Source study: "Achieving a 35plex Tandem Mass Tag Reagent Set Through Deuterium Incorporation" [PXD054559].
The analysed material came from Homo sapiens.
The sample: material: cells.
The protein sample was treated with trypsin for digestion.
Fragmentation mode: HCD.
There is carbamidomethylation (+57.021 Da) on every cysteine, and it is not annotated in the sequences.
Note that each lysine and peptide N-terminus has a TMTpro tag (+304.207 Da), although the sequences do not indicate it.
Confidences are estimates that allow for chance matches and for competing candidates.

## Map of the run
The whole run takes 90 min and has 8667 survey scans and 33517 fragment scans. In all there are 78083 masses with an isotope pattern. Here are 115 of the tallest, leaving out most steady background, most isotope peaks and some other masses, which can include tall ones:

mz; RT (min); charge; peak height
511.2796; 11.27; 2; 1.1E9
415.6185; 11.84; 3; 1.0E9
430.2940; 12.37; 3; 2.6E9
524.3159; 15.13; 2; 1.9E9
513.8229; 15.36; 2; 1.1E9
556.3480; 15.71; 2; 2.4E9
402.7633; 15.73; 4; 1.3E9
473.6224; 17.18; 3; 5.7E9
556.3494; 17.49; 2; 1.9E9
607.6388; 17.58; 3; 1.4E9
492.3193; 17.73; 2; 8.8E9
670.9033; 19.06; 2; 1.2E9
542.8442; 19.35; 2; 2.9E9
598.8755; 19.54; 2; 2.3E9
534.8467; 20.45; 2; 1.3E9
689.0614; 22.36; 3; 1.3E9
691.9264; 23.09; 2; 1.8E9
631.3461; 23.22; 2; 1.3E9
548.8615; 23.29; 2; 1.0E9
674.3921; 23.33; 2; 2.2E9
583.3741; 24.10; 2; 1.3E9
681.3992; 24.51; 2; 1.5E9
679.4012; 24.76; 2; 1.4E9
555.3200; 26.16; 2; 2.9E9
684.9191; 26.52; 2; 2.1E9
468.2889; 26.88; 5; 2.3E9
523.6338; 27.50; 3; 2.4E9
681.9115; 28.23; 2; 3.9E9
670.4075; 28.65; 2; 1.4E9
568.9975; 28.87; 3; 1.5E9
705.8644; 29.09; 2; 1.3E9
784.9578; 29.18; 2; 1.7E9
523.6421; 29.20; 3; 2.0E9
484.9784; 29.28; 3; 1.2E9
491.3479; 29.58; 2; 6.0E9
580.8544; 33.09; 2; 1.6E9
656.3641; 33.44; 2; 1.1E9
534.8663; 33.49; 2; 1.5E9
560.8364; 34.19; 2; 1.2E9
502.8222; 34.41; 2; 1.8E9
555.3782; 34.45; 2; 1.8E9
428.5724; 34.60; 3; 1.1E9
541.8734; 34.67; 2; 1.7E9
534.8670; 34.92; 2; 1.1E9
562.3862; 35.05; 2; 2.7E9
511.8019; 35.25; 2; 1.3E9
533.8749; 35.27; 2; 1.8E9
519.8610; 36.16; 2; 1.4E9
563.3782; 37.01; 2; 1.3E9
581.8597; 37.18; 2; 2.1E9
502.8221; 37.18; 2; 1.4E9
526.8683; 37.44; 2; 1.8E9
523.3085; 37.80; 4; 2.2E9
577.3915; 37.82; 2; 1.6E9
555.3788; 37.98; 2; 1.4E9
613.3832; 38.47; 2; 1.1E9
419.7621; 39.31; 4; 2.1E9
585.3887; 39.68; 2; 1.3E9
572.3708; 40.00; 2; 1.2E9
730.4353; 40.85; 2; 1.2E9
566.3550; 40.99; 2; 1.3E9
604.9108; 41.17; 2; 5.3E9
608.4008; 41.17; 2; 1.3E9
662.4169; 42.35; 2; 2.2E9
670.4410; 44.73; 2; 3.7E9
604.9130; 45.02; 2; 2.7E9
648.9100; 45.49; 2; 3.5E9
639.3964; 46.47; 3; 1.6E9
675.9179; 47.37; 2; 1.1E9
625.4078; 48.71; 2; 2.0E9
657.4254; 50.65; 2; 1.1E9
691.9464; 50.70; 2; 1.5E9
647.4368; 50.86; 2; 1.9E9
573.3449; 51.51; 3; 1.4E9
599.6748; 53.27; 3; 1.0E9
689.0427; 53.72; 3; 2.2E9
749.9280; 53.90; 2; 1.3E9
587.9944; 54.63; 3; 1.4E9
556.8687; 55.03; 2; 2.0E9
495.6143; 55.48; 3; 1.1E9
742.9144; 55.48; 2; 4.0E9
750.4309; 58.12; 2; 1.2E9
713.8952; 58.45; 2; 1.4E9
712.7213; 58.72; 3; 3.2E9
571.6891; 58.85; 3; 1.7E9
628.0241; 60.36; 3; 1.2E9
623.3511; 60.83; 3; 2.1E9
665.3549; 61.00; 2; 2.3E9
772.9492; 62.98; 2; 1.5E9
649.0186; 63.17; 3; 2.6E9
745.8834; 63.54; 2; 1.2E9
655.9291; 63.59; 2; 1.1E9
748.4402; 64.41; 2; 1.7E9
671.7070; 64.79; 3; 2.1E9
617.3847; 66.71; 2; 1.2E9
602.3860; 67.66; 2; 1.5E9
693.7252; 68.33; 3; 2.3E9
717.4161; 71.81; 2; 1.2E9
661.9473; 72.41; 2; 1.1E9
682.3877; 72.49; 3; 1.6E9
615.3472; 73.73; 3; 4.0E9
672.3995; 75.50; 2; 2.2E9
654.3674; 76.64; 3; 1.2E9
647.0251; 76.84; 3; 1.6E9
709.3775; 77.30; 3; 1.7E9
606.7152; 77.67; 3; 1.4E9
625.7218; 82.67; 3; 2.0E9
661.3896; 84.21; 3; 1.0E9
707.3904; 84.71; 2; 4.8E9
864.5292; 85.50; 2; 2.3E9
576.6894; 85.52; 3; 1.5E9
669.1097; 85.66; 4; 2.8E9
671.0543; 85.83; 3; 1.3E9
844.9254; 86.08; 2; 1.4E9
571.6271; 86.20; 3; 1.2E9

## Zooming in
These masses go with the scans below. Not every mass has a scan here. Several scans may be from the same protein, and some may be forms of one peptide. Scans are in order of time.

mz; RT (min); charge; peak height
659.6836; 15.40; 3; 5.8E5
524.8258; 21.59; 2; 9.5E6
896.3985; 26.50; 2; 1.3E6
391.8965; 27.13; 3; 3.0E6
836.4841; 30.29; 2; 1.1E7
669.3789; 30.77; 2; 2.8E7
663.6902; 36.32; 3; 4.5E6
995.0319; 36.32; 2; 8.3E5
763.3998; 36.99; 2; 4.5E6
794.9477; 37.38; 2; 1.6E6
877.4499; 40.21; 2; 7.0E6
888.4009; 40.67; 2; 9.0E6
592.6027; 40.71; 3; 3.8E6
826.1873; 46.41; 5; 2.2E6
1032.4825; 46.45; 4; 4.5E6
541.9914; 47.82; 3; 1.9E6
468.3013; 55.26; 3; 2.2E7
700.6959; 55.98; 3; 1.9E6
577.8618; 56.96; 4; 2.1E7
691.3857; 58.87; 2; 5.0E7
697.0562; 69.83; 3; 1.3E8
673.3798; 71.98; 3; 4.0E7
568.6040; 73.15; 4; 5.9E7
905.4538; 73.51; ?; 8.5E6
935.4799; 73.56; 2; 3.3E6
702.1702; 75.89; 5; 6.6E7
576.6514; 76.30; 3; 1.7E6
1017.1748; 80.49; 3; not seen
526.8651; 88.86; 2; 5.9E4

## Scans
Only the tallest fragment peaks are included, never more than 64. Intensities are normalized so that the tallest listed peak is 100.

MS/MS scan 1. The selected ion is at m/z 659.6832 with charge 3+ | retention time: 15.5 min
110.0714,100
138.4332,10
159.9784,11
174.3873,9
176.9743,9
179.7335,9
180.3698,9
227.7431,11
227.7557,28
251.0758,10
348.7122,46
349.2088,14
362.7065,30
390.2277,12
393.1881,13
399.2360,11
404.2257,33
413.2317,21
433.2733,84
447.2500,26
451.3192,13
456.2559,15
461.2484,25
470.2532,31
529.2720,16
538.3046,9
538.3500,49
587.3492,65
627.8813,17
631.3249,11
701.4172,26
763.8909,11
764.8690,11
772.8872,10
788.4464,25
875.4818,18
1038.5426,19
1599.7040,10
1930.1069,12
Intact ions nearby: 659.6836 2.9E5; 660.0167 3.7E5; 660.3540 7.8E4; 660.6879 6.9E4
Ions assigned: y1 +K (451.3192), y2 +S (538.3500), y3 +Y (701.4172), y4 +S (788.4464), y5 +S (875.4818), y6 +Y (1038.5426), y11++ (772.8872), b1 +Q (433.2733), b3 +PG (587.3492), b4++ +H (362.7065), b5++ +T (413.2317), b6++ +N (470.2532), y11-H2O++ (763.8909), b5-H2O++ (404.2257), b6-H2O++ (461.2484), int PGHT (393.1881), imm(H) (110.0714)
Putative IDs:
#1 QPGHTNYSSYSK, near certain
Source protein: Retinoic acid-induced protein 1 (RAI1, Q7Z5J4)

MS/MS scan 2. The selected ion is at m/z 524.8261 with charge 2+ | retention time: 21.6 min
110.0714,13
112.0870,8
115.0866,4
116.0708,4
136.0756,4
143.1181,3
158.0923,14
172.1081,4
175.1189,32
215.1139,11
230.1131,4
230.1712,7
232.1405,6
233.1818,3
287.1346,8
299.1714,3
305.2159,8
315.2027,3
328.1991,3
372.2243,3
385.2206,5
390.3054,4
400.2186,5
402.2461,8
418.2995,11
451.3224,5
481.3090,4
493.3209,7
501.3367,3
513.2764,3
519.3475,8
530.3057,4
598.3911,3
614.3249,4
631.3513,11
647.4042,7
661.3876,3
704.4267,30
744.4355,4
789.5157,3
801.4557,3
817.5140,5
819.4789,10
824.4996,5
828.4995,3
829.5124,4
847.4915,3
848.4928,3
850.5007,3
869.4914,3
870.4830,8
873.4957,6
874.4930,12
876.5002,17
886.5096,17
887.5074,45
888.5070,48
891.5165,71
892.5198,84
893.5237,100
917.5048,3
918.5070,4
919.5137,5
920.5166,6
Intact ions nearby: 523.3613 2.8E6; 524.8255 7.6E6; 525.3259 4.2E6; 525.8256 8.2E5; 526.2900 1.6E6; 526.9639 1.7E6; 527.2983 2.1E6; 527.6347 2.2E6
Ions assigned: y1 +R (175.1189), y2 +G (232.1405), y4 +GI (402.2461), y5 +Q (530.3057), y6 +T (631.3513), b1 +L (418.2995), b2 +T (519.3475), b3 +Q (647.4042), b4 +G (704.4267), b5 +I (817.5140), y1-NH3 (158.0923), y2-NH3 (215.1139), y3-NH3 (328.1991), y4-NH3 (385.2206), y5-NH3 (513.2764), y6-NH3 (614.3249), b2-H2O (501.3367), a1 (390.3054), a5 (789.5157), int TQG (287.1346), int QGI (299.1714), int TQGI (400.2186), imm(R-NH3) (112.0870), tag ion (305.2159)
Putative IDs:
#1 LTQGIGR, near certain
Source protein: E3 ubiquitin-protein ligase HUWE1 (HUWE1, Q7Z6Z7)

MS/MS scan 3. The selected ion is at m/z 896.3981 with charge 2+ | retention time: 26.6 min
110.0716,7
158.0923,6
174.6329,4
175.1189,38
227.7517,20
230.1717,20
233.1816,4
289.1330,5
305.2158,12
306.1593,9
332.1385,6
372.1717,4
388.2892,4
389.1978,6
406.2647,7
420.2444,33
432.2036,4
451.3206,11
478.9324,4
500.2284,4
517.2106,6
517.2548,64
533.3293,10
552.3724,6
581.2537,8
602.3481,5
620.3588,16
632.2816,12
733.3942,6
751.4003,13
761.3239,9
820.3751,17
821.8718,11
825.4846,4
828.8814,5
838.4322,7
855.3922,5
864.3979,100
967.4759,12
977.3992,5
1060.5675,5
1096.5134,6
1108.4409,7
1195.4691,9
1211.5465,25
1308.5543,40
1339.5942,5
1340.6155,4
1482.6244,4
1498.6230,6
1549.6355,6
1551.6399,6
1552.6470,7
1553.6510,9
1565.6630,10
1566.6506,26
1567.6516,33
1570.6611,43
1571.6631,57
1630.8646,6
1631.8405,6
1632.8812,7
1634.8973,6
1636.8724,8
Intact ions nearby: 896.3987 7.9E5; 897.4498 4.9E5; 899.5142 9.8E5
Ions assigned: y1 +R (175.1189), y2 +M (306.1593), y4 +QM[+15.9949] (581.2537), b1 +D (420.2444), b2 +L (533.3293), b3 +S (620.3588), b4 +M (751.4003), b5 +S (838.4322), b6 +E (967.4759), b7 +E (1096.5134), b8 +D (1211.5465), b9 +Q (1339.5942), y1-NH3 (158.0923), y2-NH3 (289.1330), y3-CH4SO (389.1978), y4-CH4SO (517.2548), y5-CH4SO (632.2816), y6-CH4SO (761.3239), y8-CH4SO (977.3992), y9-CH4SO (1108.4409), y10-CH4SO (1195.4691), y11-CH4SO (1308.5543), b3-H2O (602.3481), b4-H2O (733.3942), precursor-CH4SO++ (864.3979), tag ion (305.2158)
Putative IDs:
#1 DLSMSEEDQM[+15.9949]MR, near certain
Source protein: E3 ubiquitin-protein ligase HUWE1 (HUWE1, Q7Z6Z7)

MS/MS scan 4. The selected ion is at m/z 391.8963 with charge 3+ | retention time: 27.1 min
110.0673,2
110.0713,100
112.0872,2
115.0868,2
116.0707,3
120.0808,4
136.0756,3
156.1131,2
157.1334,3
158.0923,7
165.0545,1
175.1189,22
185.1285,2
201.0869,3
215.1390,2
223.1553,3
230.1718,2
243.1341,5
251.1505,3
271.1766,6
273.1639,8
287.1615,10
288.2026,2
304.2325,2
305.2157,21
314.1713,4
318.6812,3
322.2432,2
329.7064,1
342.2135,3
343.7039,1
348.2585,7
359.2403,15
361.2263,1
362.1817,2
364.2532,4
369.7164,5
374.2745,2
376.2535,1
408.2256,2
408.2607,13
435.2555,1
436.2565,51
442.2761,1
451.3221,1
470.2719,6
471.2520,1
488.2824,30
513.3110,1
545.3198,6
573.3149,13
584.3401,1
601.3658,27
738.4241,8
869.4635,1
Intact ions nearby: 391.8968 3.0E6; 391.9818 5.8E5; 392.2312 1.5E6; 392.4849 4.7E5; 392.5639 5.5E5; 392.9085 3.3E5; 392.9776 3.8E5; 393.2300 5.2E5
Ions assigned: y1 +R (175.1189), y2 +L (288.2026), y3 +A (359.2403), y4 +E (488.2824), y5 +L (601.3658), y6 +H (738.4241), y6++ (369.7164), b1 +M (436.2565), b2 +H (573.3149), b2++ (287.1615), b3++ +L (343.7039), b4++ +E (408.2256), y1-NH3 (158.0923), y2-NH3 (271.1766), y3-NH3 (342.2135), y4-H2O (470.2719), y4-NH3 (471.2520), y5-NH3 (584.3401), a1 (408.2607), a2 (545.3198), int AL-CO (157.1334), int AL (185.1285), int EA (201.0869), int LE-CO (215.1390), int HL-CO (223.1553), int LE (243.1341), int HL (251.1505), int LEA (314.1713), imm(H) (110.0713), imm(R-NH3) (112.0872), tag ion (305.2157)
Putative IDs:
#1 MHLEALR, near certain
Source protein: TNF receptor-associated factor 6 (TRAF6, Q9Y4K3)

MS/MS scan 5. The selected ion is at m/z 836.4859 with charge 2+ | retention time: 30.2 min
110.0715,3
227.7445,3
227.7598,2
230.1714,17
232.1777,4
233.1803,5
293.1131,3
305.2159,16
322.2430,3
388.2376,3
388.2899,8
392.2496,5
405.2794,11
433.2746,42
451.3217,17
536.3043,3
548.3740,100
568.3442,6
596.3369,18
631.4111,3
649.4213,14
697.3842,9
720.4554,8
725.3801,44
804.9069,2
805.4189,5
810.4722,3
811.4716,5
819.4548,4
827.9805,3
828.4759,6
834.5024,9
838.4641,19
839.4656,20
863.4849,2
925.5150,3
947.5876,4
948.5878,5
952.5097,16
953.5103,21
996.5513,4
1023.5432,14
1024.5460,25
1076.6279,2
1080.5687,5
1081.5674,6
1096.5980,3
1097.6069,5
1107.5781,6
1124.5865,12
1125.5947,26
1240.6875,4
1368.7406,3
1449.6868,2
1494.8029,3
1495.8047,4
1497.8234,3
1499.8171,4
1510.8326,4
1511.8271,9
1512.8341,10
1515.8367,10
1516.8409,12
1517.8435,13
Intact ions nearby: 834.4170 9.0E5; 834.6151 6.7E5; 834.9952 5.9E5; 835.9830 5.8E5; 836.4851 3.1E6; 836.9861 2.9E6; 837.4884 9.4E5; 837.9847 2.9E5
Ions assigned: y1 +K (451.3217), y2 +P (548.3740), y3 +T (649.4213), y4 +A (720.4554), y5 +N (834.5024), y6 +I (947.5876), y7 +E (1076.6279), b1 +Q (433.2746), b2 +Y (596.3369), b3 +E (725.3801), b4 +I (838.4641), b5 +N (952.5097), b6 +A (1023.5432), b7 +T (1124.5865), y3-H2O (631.4111), a1 (405.2794), a2 (568.3442), a3 (697.3842), a4 (810.4722), a7 (1096.5980), int YE (293.1131), tag ion (305.2159), b4 iso1 (839.4656)
Putative IDs:
#1 QYEINATPK, near certain
Source protein: Formin-binding protein 4 (FNBP4, Q8N3X1)

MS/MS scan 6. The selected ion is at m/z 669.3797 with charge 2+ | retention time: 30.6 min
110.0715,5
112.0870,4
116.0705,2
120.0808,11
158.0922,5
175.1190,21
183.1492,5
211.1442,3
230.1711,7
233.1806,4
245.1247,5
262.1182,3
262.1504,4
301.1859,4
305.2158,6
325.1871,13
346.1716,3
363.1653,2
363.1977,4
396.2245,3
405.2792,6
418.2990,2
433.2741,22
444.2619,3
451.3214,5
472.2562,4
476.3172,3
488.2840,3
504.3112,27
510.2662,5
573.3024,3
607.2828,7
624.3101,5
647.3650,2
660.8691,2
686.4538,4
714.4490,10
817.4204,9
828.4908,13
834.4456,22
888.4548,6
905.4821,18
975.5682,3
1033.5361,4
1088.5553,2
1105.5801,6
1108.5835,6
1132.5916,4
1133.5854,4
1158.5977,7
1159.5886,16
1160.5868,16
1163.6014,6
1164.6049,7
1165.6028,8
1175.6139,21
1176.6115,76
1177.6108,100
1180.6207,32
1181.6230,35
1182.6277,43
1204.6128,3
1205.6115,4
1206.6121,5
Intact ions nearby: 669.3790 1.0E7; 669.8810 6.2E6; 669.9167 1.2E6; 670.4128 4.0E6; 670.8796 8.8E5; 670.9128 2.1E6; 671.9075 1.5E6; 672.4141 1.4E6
Ions assigned: y1 +R (175.1190), y2 +S (262.1504), y3 +T (363.1977), y4 +F (510.2662), y5 +N (624.3101), y7 +PI (834.4456), y8 +A (905.4821), b1 +Q (433.2741), b2 +A (504.3112), b4 +PI (714.4490), b5 +N (828.4908), b6 +F (975.5682), y1-NH3 (158.0922), y2-NH3 (245.1247), y3-NH3 (346.1716), y5-NH3 (607.2828), y7-NH3 (817.4204), y8-NH3 (888.4548), a1 (405.2792), a2 (476.3172), a4 (686.4538), precursor-NH3++ (660.8691), int PIN (325.1871), int NFT (363.1653), int APIN (396.2245), int PINF (472.2562), int PINFT (573.3024), imm(R-NH3) (112.0870), imm(F) (120.0808), tag ion (305.2158)
Putative IDs:
#1 QAPINFTSR, near certain
Source protein: DDB1- and CUL4-associated factor 1 (DCAF1, Q9Y4B6)

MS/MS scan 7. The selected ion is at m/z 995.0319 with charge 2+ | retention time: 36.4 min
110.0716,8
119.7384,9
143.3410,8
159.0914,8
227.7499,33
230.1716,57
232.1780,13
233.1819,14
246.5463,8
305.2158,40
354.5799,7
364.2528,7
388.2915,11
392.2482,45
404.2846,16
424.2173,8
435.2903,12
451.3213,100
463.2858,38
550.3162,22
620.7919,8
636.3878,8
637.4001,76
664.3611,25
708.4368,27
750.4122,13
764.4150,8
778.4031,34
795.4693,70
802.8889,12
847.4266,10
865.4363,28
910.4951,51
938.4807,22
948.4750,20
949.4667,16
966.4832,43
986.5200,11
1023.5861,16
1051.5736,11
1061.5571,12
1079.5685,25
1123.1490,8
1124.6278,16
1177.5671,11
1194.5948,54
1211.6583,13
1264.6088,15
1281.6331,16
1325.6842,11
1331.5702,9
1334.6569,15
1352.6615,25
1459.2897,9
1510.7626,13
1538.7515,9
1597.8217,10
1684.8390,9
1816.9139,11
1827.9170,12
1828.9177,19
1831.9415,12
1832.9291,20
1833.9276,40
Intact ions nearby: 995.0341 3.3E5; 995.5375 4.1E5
Ions assigned: y1 +K (451.3213), y2 +W (637.4001), y3 +A (708.4368), y4 +S (795.4693), y5 +D (910.4951), y6 +I (1023.5861), y7 +T (1124.6278), y8 +S (1211.6583), y12 (1597.8217), b1 +S (392.2482), b2 +A (463.2858), b3 +S (550.3162), b4 +N (664.3611), b5 +N (778.4031), b6 +S (865.4363), b7 +T (966.4832), b8 +I (1079.5685), b9 +D (1194.5948), b10 +S (1281.6331), b11 +A (1352.6615), b12 +W (1538.7515), b6-H2O (847.4266), b7-H2O (948.4750), b7-NH3 (949.4667), b8-H2O (1061.5571), b9-NH3 (1177.5671), b10-NH3 (1264.6088), b11-H2O (1334.6569), a1 (364.2528), a2 (435.2903), a5 (750.4122), a8 (1051.5736), precursor-NH3++ (986.5200), imm(W) (159.0914), tag ion (305.2158)
Putative IDs:
#1 SASNNSTIDSAWK, near certain
Source protein: E3 ubiquitin-protein ligase HUWE1 (HUWE1, Q7Z6Z7)

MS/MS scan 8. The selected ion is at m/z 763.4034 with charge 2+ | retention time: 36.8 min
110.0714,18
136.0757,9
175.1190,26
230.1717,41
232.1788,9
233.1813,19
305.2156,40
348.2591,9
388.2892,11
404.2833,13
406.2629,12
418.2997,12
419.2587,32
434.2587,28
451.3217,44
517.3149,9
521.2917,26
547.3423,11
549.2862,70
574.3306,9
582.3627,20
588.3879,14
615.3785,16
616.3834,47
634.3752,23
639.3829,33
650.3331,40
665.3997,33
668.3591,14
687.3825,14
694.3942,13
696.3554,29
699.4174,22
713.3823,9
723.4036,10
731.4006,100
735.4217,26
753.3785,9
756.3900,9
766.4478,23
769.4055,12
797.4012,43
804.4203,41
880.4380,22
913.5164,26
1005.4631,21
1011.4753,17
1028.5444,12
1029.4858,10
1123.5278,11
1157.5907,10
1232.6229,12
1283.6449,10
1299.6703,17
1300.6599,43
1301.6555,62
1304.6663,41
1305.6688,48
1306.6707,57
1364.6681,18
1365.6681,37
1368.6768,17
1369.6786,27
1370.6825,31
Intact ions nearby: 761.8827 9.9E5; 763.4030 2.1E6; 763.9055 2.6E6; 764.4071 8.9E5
Ions assigned: y1 +K (451.3217), y2 +M (582.3627), b1 +E (434.2587), b2 +D (549.2862), b3 +F (696.3554), b4 +T (797.4012), y3-CH4SO (665.3997), y4-CH4SO (766.4478), y5-CH4SO (913.5164), y6-CH4SO (1028.5444), b5-CH4SO (880.4380), b6-CH4SO (1011.4753), a1 (406.2629), a2 (521.2917), a3 (668.3591), a4 (769.4055), precursor-CH4SO++ (731.4006), tag ion (305.2156)
Putative IDs:
#1 EDFTM[+15.9949]MK, very likely
Source protein: Glycogen [starch] synthase, muscle (GYS1, P13807)

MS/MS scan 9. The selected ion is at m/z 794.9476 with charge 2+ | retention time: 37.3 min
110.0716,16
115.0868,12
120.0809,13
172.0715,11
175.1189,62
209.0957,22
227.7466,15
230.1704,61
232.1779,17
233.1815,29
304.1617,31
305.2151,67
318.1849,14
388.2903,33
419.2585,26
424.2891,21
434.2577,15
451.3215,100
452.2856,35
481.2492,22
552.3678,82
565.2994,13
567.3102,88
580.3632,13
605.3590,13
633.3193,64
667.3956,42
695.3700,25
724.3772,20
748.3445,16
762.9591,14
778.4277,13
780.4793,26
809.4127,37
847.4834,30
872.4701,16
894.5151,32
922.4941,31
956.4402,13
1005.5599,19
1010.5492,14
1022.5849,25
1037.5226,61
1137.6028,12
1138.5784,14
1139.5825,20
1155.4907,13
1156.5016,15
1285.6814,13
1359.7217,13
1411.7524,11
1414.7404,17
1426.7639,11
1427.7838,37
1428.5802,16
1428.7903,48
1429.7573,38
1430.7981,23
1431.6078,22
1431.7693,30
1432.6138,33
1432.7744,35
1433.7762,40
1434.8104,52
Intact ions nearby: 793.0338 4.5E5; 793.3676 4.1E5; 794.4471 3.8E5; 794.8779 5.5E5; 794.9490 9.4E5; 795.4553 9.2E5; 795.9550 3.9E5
Ions assigned: y1 +K (451.3215), y2 +T (552.3678), y3 +D (667.3956), y4 +L (780.4793), y5 +N (894.5151), y6 +Q (1022.5849), y7 +D (1137.6028), b1 +F (452.2856), b2 +D (567.3102), b3 +Q (695.3700), b4 +N (809.4127), b5 +L (922.4941), b6 +D (1037.5226), b7 +T (1138.5784), y6-NH3 (1005.5599), a1 (424.2891), imm(F) (120.0809), tag ion (305.2151), b7 iso1 (1139.5825)
Putative IDs:
#1 FDQNLDTK, near certain
Source protein: Cathepsin L2 (CTSV, O60911)

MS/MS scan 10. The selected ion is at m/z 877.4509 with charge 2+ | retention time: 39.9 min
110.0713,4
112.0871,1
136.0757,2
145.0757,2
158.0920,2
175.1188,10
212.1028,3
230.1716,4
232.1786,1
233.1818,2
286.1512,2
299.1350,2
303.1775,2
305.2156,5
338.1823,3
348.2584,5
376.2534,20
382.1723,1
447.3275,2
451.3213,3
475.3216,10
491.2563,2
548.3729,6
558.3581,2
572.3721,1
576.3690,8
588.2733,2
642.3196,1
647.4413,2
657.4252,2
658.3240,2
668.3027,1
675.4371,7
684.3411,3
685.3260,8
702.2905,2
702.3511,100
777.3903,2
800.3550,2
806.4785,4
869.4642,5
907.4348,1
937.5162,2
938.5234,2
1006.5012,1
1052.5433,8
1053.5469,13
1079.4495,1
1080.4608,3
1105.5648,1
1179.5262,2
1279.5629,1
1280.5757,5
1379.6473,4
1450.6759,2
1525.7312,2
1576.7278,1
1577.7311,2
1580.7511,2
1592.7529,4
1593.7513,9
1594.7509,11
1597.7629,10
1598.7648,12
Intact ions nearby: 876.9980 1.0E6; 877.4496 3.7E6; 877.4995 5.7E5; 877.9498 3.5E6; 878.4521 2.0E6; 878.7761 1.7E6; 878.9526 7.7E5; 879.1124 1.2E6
Ions assigned: y1 +R (175.1188), y2 +Q (303.1775), y4 +ST (491.2563), y6 +PN (702.3511), y9 +MMD (1079.4495), y11 +TV (1279.5629), b1 +A (376.2534), b2 +V (475.3216), b3 +T (576.3690), b4 +V (675.4371), b5 +M (806.4785), b6 +M (937.5162), b7 +D (1052.5433), y1-NH3 (158.0920), y2-NH3 (286.1512), y5-NH3 (588.2733), y6-H2O (684.3411), y6-NH3 (685.3260), y7-NH3 (800.3550), b3-H2O (558.3581), b4-H2O (657.4252), a1 (348.2584), a2 (447.3275), a3 (548.3729), a4 (647.4413), int PN (212.1028), int PNS (299.1350), imm(R-NH3) (112.0871), tag ion (305.2156), b6 iso1 (938.5234)
Putative IDs:
#1 AVTVMMDPNSTQR, near certain
Source protein: Exportin-5 (XPO5, Q9HAV4)

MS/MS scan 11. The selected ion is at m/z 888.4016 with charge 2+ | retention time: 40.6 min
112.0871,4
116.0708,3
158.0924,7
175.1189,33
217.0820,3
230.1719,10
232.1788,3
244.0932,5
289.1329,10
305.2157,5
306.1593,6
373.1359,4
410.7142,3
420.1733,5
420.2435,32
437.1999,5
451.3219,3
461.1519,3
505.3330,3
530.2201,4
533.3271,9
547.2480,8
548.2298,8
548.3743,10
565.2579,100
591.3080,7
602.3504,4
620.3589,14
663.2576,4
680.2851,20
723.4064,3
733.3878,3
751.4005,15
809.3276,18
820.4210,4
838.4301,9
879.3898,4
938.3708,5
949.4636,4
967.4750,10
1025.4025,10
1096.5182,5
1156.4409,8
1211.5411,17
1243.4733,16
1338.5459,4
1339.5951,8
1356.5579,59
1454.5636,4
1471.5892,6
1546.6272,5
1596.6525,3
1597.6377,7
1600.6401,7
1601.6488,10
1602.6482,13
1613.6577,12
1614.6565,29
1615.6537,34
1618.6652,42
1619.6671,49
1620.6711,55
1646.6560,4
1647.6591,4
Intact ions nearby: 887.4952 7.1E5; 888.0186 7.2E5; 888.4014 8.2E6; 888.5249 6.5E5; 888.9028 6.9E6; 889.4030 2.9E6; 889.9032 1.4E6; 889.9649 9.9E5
Compared with scan 3, the neutral mass is about 15.99 Da lighter. Recurring here: scan 3's b4, b5, b6, b7, b8, b9, y1 and y2. Moved by the same mass: that scan's y4 to 565.2579.
Ions assigned: y1 +R (175.1189), y2 +M (306.1593), y3 +M (437.1999), y4 +Q (565.2579), y5 +D (680.2851), y6 +E (809.3276), y7 +E (938.3708), y8 +S (1025.4025), y9 +M (1156.4409), y10 +S (1243.4733), y11 +L (1356.5579), b1 +D (420.2435), b2 +L (533.3271), b3 +S (620.3589), b4 +M (751.4005), b5 +S (838.4301), b6 +E (967.4750), b7 +E (1096.5182), b8 +D (1211.5411), b9 +Q (1339.5951), y1-NH3 (158.0924), y2-NH3 (289.1329), y3-NH3 (420.1733), y4-H2O (547.2480), y4-NH3 (548.2298), y5-NH3 (663.2576), y11-H2O (1338.5459), b3-H2O (602.3504), b4-H2O (733.3878), b5-H2O (820.4210), b6-H2O (949.4636), a2 (505.3330), a4 (723.4064), precursor-H2O++ (879.3898), int SE (217.0820), int DQ (244.0932), int EDQ (373.1359), int SEED (461.1519), imm(R-NH3) (112.0871), tag ion (305.2157)
Putative IDs:
#1 DLSMSEEDQMMR, near certain
Source protein: E3 ubiquitin-protein ligase HUWE1 (HUWE1, Q7Z6Z7)

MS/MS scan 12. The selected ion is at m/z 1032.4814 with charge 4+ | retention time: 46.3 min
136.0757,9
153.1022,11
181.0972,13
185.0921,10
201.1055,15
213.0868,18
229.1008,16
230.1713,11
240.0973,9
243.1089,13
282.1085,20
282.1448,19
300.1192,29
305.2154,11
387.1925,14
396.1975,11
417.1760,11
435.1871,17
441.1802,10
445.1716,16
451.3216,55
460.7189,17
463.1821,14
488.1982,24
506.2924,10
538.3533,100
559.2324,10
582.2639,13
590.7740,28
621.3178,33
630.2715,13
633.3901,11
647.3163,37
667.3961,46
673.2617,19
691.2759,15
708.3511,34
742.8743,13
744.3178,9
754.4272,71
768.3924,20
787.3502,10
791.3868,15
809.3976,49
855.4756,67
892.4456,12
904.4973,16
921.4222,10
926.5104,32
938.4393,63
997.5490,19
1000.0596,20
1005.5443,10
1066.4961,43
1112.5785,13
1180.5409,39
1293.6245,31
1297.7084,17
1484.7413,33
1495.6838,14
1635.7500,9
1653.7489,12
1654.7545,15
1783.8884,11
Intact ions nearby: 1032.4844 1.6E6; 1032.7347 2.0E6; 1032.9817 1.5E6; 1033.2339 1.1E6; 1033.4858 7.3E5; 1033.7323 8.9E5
Ions assigned: y1 +K (451.3216), y2 +S (538.3533), y3 +E (667.3961), y4 +S (754.4272), y5 +T (855.4756), y6 +A (926.5104), y7 +A (997.5490), y8 +D (1112.5785), y12 (1484.7413), y12++ (742.8743), y15 +PTT (1783.8884), y15++ (892.4456), b2 +SN (506.2924), b3 +D (621.3178), b4 +S (708.3511), b5 +T (809.3976), b6 +E (938.4393), b7 +Q (1066.4961), b8 +N (1180.5409), b9 +L (1293.6245), b11 +SD (1495.6838), b13 +GT (1653.7489), b5-H2O (791.3868), b13-H2O (1635.7500), int PS (185.0921), int PM-CO (201.1055), int PD (213.0868), int PM (229.1008), int QN (243.1089), int PDS-H2O (282.1085), int PDS (300.1192), int PMPD (441.1802), int PDSY (463.1821), int PSSTD (488.1982), int PSSTDA (559.2324), int PMPDSY (691.2759), imm(Y) (136.0757), tag ion (305.2154), b13 iso1 (1654.7545)
Putative IDs:
#1 SNDSTEQNLSDGTPMPDSYPTTPSSTDAATSESK, near certain
Source protein: E3 ubiquitin-protein ligase HUWE1 (HUWE1, Q7Z6Z7)

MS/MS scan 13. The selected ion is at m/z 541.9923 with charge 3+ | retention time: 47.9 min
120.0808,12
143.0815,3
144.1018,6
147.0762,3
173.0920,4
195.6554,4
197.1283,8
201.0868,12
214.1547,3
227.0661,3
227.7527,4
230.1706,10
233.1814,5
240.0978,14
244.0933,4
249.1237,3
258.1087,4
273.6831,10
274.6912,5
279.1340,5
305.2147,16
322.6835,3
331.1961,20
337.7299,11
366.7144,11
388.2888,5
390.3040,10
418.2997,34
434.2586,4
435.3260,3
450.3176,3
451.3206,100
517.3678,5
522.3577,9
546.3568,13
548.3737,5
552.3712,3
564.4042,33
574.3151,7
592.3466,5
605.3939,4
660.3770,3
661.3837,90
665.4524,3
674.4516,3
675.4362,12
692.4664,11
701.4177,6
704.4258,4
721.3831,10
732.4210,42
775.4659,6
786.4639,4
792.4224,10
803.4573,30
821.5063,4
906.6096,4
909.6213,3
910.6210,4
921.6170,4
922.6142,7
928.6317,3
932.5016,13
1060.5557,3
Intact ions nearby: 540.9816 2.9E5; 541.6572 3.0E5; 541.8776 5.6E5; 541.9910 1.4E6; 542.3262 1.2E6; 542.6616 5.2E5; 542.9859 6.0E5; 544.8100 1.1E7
Ions assigned: y1 +K (451.3206), y2 +L (564.4042), y3 +Q (692.4664), y4 +E (821.5063), b1 +L (418.2997), b2 +Q (546.3568), b3 +D (661.3837), b4 +A (732.4210), b5 +A (803.4573), b6 +E (932.5016), b7 +Q (1060.5557), y3-H2O (674.4516), y3-NH3 (675.4362), a1 (390.3040), a4 (704.4258), a5 (775.4659), int AA (143.0815), int AE-CO (173.0920), int AE (201.0868), int EQ-H2O (240.0978), int QD (244.0933), int EQ (258.1087), tag ion (305.2147)
Putative IDs:
#1 LQDAAEQLK, near certain
Source protein: Formin-binding protein 4 (FNBP4, Q8N3X1)

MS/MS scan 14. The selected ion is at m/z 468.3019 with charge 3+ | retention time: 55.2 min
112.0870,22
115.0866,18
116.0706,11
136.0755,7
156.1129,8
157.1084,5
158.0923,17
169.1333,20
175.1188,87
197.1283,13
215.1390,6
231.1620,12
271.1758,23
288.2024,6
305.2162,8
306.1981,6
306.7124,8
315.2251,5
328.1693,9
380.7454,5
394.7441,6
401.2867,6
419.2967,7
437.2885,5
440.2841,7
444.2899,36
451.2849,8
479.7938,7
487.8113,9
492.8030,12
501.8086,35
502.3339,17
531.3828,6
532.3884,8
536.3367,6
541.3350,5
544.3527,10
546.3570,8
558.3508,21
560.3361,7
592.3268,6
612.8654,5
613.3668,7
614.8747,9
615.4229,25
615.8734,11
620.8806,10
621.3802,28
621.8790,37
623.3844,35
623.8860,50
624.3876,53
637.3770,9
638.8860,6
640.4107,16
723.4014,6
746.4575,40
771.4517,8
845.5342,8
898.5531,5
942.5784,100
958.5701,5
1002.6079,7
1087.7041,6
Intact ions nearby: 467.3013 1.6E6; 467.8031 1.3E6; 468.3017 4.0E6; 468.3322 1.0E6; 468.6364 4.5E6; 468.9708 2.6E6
Ions assigned: y1 +R (175.1188), y2 +L (288.2024), y3 +L (401.2867), y4 +T (502.3339), y5 +L (615.4229), y6 +M (746.4575), y7 +V (845.5342), y8 +P (942.5784), b1++ +R (231.1620), b4++ +PVM (394.7441), b5++ +L (451.2849), b6 +T (1002.6079), b6++ (501.8086), b7++ +L (558.3508), y1-H2O (157.1084), y1-NH3 (158.0923), y2-NH3 (271.1758), b2-NH3 (541.3350), b3-NH3 (640.4107), b4-NH3 (771.4517), b6-H2O++ (492.8030), int PV-CO (169.1333), int PV (197.1283), int LT (215.1390), int PVM (328.1693), imm(R-NH3) (112.0870), tag ion (305.2162)
Putative IDs:
#1 RPVMLTLLR, near certain
Source protein: E3 ubiquitin-protein ligase HUWE1 (HUWE1, Q7Z6Z7)

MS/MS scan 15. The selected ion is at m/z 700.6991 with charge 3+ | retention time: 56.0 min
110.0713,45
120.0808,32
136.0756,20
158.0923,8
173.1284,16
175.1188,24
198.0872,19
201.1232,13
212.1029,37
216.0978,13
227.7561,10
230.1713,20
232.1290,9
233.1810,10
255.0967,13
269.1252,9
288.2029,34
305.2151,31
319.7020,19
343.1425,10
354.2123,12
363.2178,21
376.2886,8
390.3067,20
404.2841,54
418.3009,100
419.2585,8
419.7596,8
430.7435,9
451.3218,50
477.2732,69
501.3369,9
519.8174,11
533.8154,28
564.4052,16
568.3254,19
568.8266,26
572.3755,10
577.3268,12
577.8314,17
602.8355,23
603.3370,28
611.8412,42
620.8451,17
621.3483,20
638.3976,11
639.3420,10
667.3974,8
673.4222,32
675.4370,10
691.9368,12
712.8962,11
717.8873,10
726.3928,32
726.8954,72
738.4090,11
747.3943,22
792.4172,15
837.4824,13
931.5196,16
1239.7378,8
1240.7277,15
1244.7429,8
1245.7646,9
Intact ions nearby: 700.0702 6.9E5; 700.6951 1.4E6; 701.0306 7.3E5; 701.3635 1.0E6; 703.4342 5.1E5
Ions assigned: y2 +VN (232.1290), b1 +V (404.2841), b2 +P (501.3369), b3 +H (638.3976), b3++ (319.7020), b4++ +S (363.2178), b5++ +L (419.7596), b6++ +D (477.2732), b7++ +L (533.8154), b8++ +S (577.3268), b9++ +S (620.8451), b11++ +PN (726.3928), b4-H2O++ (354.2123), b8-H2O++ (568.3254), b9-H2O++ (611.8412), b11-NH3++ (717.8873), a1 (376.2886), int PNM (343.1425), imm(H) (110.0713), tag ion (305.2151), b8-H2O++ iso1 (568.8266), b8++ iso1 (577.8314), b9++ iso1 (621.3483)
Putative IDs:
#1 VPHSLDLSSPNMANTVN, near certain
Source protein: E3 ubiquitin-protein ligase HUWE1 (HUWE1, Q7Z6Z7)

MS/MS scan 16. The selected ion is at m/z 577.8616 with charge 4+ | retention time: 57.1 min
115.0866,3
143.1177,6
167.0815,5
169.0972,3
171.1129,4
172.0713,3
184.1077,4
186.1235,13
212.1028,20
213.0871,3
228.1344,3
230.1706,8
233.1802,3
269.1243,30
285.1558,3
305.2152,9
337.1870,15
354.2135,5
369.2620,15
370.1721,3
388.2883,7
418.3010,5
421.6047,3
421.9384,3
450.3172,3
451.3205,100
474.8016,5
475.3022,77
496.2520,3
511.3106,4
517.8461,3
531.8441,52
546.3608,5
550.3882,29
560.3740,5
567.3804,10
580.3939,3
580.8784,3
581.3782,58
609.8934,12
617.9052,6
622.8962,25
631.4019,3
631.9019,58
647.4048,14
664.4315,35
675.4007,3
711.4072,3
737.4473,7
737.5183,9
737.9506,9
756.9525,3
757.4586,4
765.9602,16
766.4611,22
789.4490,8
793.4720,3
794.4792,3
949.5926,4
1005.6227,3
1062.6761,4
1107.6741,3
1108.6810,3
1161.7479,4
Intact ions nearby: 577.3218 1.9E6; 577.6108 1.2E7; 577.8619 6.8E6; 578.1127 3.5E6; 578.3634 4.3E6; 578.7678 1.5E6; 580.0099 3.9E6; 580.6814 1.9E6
Ions assigned: y1 +K (451.3205), y2 +V (550.3882), y3 +N (664.4315), b1 +K (737.5183), b1++ (369.2620), b3 +PD (949.5926), b3++ (475.3022), b4 +I (1062.6761), b4++ (531.8441), b5 +V (1161.7479), b5++ (581.3782), b6++ +T (631.9019), b8++ +PN (737.4473), b9++ +G (765.9602), y3-NH3 (647.4048), b6-H2O++ (622.8962), b9-H2O++ (756.9525), int GL-CO (143.1177), int GL (171.1129), int NG (172.0713), int PN-CO (184.1077), int PN (212.1028), int PD (213.0871), int LN (228.1344), int PNG (269.1243), int NGL (285.1558), int TPNG (370.1721), int PNGLN (496.2520), tag ion (305.2152), b8++ iso1 (737.9506), b9-H2O++ iso1 (757.4586), b9++ iso1 (766.4611)
Putative IDs:
#1 KPDIVTPNGLNVK as its M+1 isotope, near certain
Source protein: Glycogen [starch] synthase, muscle (GYS1, P13807)

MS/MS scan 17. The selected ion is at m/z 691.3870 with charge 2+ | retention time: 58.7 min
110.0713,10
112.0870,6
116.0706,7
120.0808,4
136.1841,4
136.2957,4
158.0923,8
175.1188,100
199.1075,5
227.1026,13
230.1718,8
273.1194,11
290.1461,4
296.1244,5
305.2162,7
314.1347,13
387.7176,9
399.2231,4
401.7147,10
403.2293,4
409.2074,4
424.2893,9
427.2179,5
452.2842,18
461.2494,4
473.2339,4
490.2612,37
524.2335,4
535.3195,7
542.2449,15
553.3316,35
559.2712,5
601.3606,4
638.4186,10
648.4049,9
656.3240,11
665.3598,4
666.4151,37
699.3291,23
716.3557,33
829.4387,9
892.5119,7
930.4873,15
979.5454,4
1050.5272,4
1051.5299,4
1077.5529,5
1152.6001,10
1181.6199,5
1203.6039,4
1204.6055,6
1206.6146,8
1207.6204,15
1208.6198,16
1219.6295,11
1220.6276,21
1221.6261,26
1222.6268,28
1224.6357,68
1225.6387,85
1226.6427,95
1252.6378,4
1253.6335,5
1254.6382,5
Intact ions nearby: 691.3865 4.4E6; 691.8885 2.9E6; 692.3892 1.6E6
Ions assigned: y1 +R (175.1188), y2 +D (290.1461), y3 +L (403.2293), y4 +S (490.2612), y6 +PE (716.3557), y7 +I (829.4387), y8 +T (930.4873), b1 +F (452.2842), b2 +T (553.3316), b3 +I (666.4151), b5 +PE (892.5119), b6 +S (979.5454), y1-NH3 (158.0923), y2-NH3 (273.1194), y4-NH3 (473.2339), y6-NH3 (699.3291), b2-H2O (535.3195), b3-H2O (648.4049), a1 (424.2893), a3 (638.4186), int PE-CO (199.1075), int PE (227.1026), int PES-H2O (296.1244), int PES (314.1347), int IPES (427.2179), int PESLD (542.2449), imm(R-NH3) (112.0870), imm(F) (120.0808), tag ion (305.2162)
Putative IDs:
#1 FTIPESLDR, near certain
Source protein: Transducin-like enhancer protein 1 (TLE1, Q04724)

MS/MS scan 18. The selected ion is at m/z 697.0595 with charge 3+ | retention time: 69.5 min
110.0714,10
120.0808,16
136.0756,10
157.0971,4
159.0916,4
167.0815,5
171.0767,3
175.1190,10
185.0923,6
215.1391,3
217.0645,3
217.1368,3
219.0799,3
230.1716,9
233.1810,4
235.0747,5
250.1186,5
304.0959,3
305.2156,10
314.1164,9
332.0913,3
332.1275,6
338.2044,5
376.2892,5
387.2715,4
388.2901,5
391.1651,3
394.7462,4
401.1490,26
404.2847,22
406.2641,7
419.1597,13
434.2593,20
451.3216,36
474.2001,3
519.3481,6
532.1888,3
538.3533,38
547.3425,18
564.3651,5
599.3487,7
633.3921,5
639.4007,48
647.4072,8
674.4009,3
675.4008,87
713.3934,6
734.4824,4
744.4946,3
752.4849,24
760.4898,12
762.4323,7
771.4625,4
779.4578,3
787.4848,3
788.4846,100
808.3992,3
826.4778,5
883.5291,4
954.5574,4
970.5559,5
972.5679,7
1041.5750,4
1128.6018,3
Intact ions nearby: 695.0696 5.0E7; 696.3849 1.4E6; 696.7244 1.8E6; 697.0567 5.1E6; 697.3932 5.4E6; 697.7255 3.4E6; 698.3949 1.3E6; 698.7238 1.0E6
Ions assigned: y1 +K (451.3216), y2 +S (538.3533), y3 +T (639.4007), y4 +L (752.4849), y5 +M (883.5291), y6 +S (970.5559), b1 +E (434.2593), b2 +L (547.3425), b3 +Q (675.4008), b4 +L (788.4846), b6 +PS (972.5679), b4-NH3 (771.4625), b6-H2O (954.5574), a1 (406.2641), a2 (519.3481), a3 (647.4072), a4 (760.4898), int PS-CO (157.0971), int PS-H2O (167.0815), int PS (185.0923), int LT (215.1391), int SM[+15.9949]-H2O (217.0645), int SM (219.0799), int SM[+15.9949] (235.0747), int PSM[+15.9949]-H2O (314.1164), int PSM[+15.9949] (332.1275), int PSM[+15.9949]S (419.1597), tag ion (305.2156)
Putative IDs:
#1 ELQLPSM[+15.9949]SMLTSK, near certain
Source protein: E3 ubiquitin-protein ligase HUWE1 (HUWE1, Q7Z6Z7)

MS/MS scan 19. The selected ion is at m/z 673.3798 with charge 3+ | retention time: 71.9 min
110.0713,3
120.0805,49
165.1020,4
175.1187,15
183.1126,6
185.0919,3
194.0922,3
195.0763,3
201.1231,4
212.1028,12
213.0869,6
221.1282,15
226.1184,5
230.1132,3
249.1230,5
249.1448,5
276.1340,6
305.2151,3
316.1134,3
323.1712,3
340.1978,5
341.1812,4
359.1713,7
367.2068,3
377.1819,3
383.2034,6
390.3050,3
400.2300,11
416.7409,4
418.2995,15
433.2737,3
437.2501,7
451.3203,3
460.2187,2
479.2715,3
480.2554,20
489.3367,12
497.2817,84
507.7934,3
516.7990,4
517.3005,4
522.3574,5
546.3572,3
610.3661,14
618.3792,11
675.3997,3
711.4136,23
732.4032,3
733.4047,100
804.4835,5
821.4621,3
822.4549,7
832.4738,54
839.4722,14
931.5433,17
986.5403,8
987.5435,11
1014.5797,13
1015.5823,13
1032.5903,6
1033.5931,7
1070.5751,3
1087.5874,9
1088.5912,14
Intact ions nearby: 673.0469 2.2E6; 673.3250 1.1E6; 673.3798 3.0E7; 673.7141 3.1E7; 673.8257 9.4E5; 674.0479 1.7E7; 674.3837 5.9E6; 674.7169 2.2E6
Ions assigned: y1 +R (175.1187), y3 +PQ (400.2300), y4 +P (497.2817), y4++ (249.1448), y5 +L (610.3661), y6 +T (711.4136), y7 +Q (839.4722), y8 +F (986.5403), y9 +T (1087.5874), b1 +L (418.2995), b2 +A (489.3367), b3 +E (618.3792), b4 +D (733.4047), b5 +V (832.4738), b6 +V (931.5433), b7 +T (1032.5903), y3-NH3 (383.2034), y4-H2O (479.2715), y4-NH3 (480.2554), y7-H2O (821.4621), b7-H2O (1014.5797), a1 (390.3050), a5 (804.4835), int VT-H2O (183.1126), int VT (201.1231), int QT-H2O (212.1028), int TF-CO (221.1282), int PQ (226.1184), int QT (230.1132), int TF (249.1230), int FQ (276.1340), int AED (316.1134), int PPQ (323.1712), int TFQ-H2O (359.1713), int TFQ (377.1819), imm(F) (120.0805), tag ion (305.2151), b7-H2O iso1 (1015.5823), b7 iso1 (1033.5931)
Putative IDs:
#1 LAEDVVTFQTLPPQR, near certain
Source protein: Exportin-5 (XPO5, Q9HAV4)

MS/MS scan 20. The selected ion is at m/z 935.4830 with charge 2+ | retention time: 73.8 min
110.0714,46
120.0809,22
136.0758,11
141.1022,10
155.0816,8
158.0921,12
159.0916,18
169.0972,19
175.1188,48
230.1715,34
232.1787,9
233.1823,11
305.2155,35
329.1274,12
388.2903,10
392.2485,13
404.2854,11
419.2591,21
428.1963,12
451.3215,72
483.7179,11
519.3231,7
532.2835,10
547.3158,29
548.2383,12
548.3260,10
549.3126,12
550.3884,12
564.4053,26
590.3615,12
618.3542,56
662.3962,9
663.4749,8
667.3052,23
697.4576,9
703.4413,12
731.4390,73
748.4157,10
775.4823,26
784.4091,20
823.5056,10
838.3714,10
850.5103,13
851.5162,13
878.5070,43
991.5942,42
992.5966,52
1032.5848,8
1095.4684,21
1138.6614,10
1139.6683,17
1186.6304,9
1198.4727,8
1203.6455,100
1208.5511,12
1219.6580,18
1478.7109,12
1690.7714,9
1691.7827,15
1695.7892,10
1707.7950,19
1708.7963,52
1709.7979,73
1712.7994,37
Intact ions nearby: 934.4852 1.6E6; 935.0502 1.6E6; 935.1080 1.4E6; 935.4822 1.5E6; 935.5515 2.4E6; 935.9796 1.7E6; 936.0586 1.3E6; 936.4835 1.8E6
Ions assigned: y1 +R (175.1188), y4 +NFL (549.3126), y5 +L (662.3962), y6 +L (775.4823), y8 +QE (1032.5848), y10 +GN (1203.6455), y12 +CD (1478.7109), b1 +S (392.2485), b3 +CD (667.3052), b5 +GN (838.3714), b7 +QE (1095.4684), b8 +L (1208.5511), y1-NH3 (158.0921), y4-NH3 (532.2835), y10-NH3 (1186.6304), imm(F) (120.0809), tag ion (305.2155)
Putative IDs:
#1 SCDGNQELLNFLR, very likely
Source protein: Tyrosine-protein kinase BAZ1B (BAZ1B, Q9UIG0)

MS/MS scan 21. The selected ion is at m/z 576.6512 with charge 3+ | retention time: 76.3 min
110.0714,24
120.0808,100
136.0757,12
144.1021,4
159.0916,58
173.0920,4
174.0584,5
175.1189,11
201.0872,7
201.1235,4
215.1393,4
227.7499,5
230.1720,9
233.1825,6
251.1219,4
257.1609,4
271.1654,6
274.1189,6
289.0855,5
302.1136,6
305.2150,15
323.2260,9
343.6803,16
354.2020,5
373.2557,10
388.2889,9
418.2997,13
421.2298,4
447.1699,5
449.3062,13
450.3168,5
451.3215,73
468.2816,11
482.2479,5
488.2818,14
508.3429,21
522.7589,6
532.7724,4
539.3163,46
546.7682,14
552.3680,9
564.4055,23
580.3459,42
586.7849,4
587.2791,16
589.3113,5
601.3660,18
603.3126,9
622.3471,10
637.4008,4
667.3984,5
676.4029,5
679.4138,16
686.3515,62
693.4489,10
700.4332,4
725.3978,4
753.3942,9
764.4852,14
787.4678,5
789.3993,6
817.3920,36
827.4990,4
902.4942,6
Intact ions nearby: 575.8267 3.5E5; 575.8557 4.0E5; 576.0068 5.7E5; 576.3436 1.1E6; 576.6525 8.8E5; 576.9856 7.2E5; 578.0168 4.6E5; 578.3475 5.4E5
Ions assigned: y1 +K (451.3215), y2 +L (564.4055), y3 +E (693.4489), y4 +A (764.4852), b1 +Y (468.2816), b2 +A (539.3163), b3 +M[+15.9949] (686.3515), b4 +M (817.3920), b4-CH4SO (753.3942), a4 (789.3993), int AE-CO (173.0920), int AE (201.0872), imm(F) (120.0808), imm(Y) (136.0757), tag ion (305.2150)
Putative IDs:
#1 YAM[+15.9949]MFAELK, near certain
Source protein: E3 ubiquitin-protein ligase HUWE1 (HUWE1, Q7Z6Z7)

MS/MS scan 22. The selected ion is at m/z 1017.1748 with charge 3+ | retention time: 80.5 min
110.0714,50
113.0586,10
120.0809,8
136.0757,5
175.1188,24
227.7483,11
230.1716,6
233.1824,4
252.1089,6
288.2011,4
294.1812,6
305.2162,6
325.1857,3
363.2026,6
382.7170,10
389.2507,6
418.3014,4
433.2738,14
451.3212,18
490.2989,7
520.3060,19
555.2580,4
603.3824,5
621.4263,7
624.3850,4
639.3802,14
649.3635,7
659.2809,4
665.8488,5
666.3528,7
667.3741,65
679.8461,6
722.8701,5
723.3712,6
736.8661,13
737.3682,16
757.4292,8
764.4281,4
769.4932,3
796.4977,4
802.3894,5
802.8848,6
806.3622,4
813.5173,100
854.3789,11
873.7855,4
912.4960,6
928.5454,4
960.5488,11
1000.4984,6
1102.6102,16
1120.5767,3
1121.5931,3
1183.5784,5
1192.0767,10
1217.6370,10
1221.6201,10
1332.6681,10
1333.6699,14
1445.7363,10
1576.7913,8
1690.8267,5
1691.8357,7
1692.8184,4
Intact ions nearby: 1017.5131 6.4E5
Ions assigned: y1 +R (175.1188), y2 +I (288.2011), y3 +T (389.2507), y4 +T (490.2989), y5 +L (603.3824), y7 +PI (813.5173), y8 +D (928.5454), y10 +SS (1102.6102), y11 +D (1217.6370), y12 +D (1332.6681), y13 +L (1445.7363), y13++ (723.3712), y14 +M (1576.7913), y15 +N (1690.8267), b1 +Q (433.2738), b2 +S (520.3060), b3 +F (667.3741), b4 +P (764.4281), b6 +PV (960.5488), b7 +C (1120.5767), b8 +T (1221.6201), b9++ +H (679.8461), b10++ +N (736.8661), b11++ +M (802.3894), y7-NH3 (796.4977), b3-H2O (649.3635), a3 (639.3802), int HN (252.1089), int PPV (294.1812), int PPVCT (555.2580), imm(H) (110.0714), imm(F) (120.0809), tag ion (305.2162), b10++ iso1 (737.3682), b11++ iso1 (802.8848), y12 iso1 (1333.6699), y15 iso1 (1691.8357)
Putative IDs:
#1 QSFPPVCTHNMLDDSSDPILTTIR as its M+1 isotope, very likely
Source protein: Glycogen [starch] synthase, muscle (GYS1, P13807)

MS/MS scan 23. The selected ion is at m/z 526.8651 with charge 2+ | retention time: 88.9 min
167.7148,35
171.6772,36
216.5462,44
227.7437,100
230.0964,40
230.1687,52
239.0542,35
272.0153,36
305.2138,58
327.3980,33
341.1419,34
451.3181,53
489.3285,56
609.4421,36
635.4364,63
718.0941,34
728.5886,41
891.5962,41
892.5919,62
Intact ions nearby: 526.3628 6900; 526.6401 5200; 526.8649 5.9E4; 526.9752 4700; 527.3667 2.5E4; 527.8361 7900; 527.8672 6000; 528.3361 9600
Ions assigned: none made
Putative IDs: unidentified

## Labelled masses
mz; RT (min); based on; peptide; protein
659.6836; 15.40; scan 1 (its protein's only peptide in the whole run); QPGHTNYSSYSK; RAI1 (rests on one peptide)
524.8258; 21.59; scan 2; LTQGIGR; HUWE1
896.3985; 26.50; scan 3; DLSMSEEDQM[+15.9949]MR; HUWE1
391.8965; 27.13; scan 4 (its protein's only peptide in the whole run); MHLEALR; TRAF6 (rests on one peptide)
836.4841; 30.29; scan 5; QYEINATPK; FNBP4
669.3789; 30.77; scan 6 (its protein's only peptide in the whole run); QAPINFTSR; DCAF1 (rests on one peptide)
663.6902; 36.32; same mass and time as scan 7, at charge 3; SASNNSTIDSAWK; HUWE1
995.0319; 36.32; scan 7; SASNNSTIDSAWK; HUWE1
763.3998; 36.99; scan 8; EDFTM[+15.9949]MK; GYS1
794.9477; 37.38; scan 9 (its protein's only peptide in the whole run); FDQNLDTK; CTSV (rests on one peptide)
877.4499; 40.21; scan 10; AVTVMMDPNSTQR; XPO5
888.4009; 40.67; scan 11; DLSMSEEDQMMR; HUWE1
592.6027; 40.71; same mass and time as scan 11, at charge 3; DLSMSEEDQMMR; HUWE1
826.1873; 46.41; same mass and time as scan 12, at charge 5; SNDSTEQNLSDGTPMPDSYPTTPSSTDAATSESK; HUWE1
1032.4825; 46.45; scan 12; SNDSTEQNLSDGTPMPDSYPTTPSSTDAATSESK; HUWE1
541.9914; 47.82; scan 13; LQDAAEQLK; FNBP4
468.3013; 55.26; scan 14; RPVMLTLLR; HUWE1
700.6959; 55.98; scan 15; VPHSLDLSSPNMANTVN; HUWE1
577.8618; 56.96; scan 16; KPDIVTPNGLNVK as its M+1 isotope; GYS1
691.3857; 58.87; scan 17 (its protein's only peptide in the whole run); FTIPESLDR; TLE1 (rests on one peptide)
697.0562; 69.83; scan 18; ELQLPSM[+15.9949]SMLTSK; HUWE1
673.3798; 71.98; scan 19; LAEDVVTFQTLPPQR; XPO5
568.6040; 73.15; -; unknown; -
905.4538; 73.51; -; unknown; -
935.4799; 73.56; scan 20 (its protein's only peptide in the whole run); SCDGNQELLNFLR; BAZ1B (rests on one peptide)
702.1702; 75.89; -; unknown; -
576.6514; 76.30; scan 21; YAM[+15.9949]MFAELK; HUWE1
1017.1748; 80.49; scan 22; QSFPPVCTHNMLDDSSDPILTTIR as its M+1 isotope; GYS1
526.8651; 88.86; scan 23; unknown; -

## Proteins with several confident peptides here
- Scans 2, 3, 7, 11, 12, 14, 15, 18 and 21: 8 peptides of E3 ubiquitin-protein ligase HUWE1 (HUWE1, Q7Z6Z7). These scans cover residues 1366-1377, 1631-1643, 1676-1684, 1791-1799, 2228-2244, 2539-2545, 2726-2759 and 3704-3716 of its 4374 residues.
- Scans 5 and 13: 2 peptides of Formin-binding protein 4 (FNBP4, Q8N3X1). These scans cover residues 582-599 of its 1017 residues.
- Scans 8, 16 and 22: 3 peptides of Glycogen [starch] synthase, muscle (GYS1, P13807). These scans cover residues 273-285, 423-429 and 438-461 of its 737 residues.
- Scans 10 and 19: 2 peptides of Exportin-5 (XPO5, Q9HAV4). These scans cover residues 16-28 and 160-174 of its 1204 residues.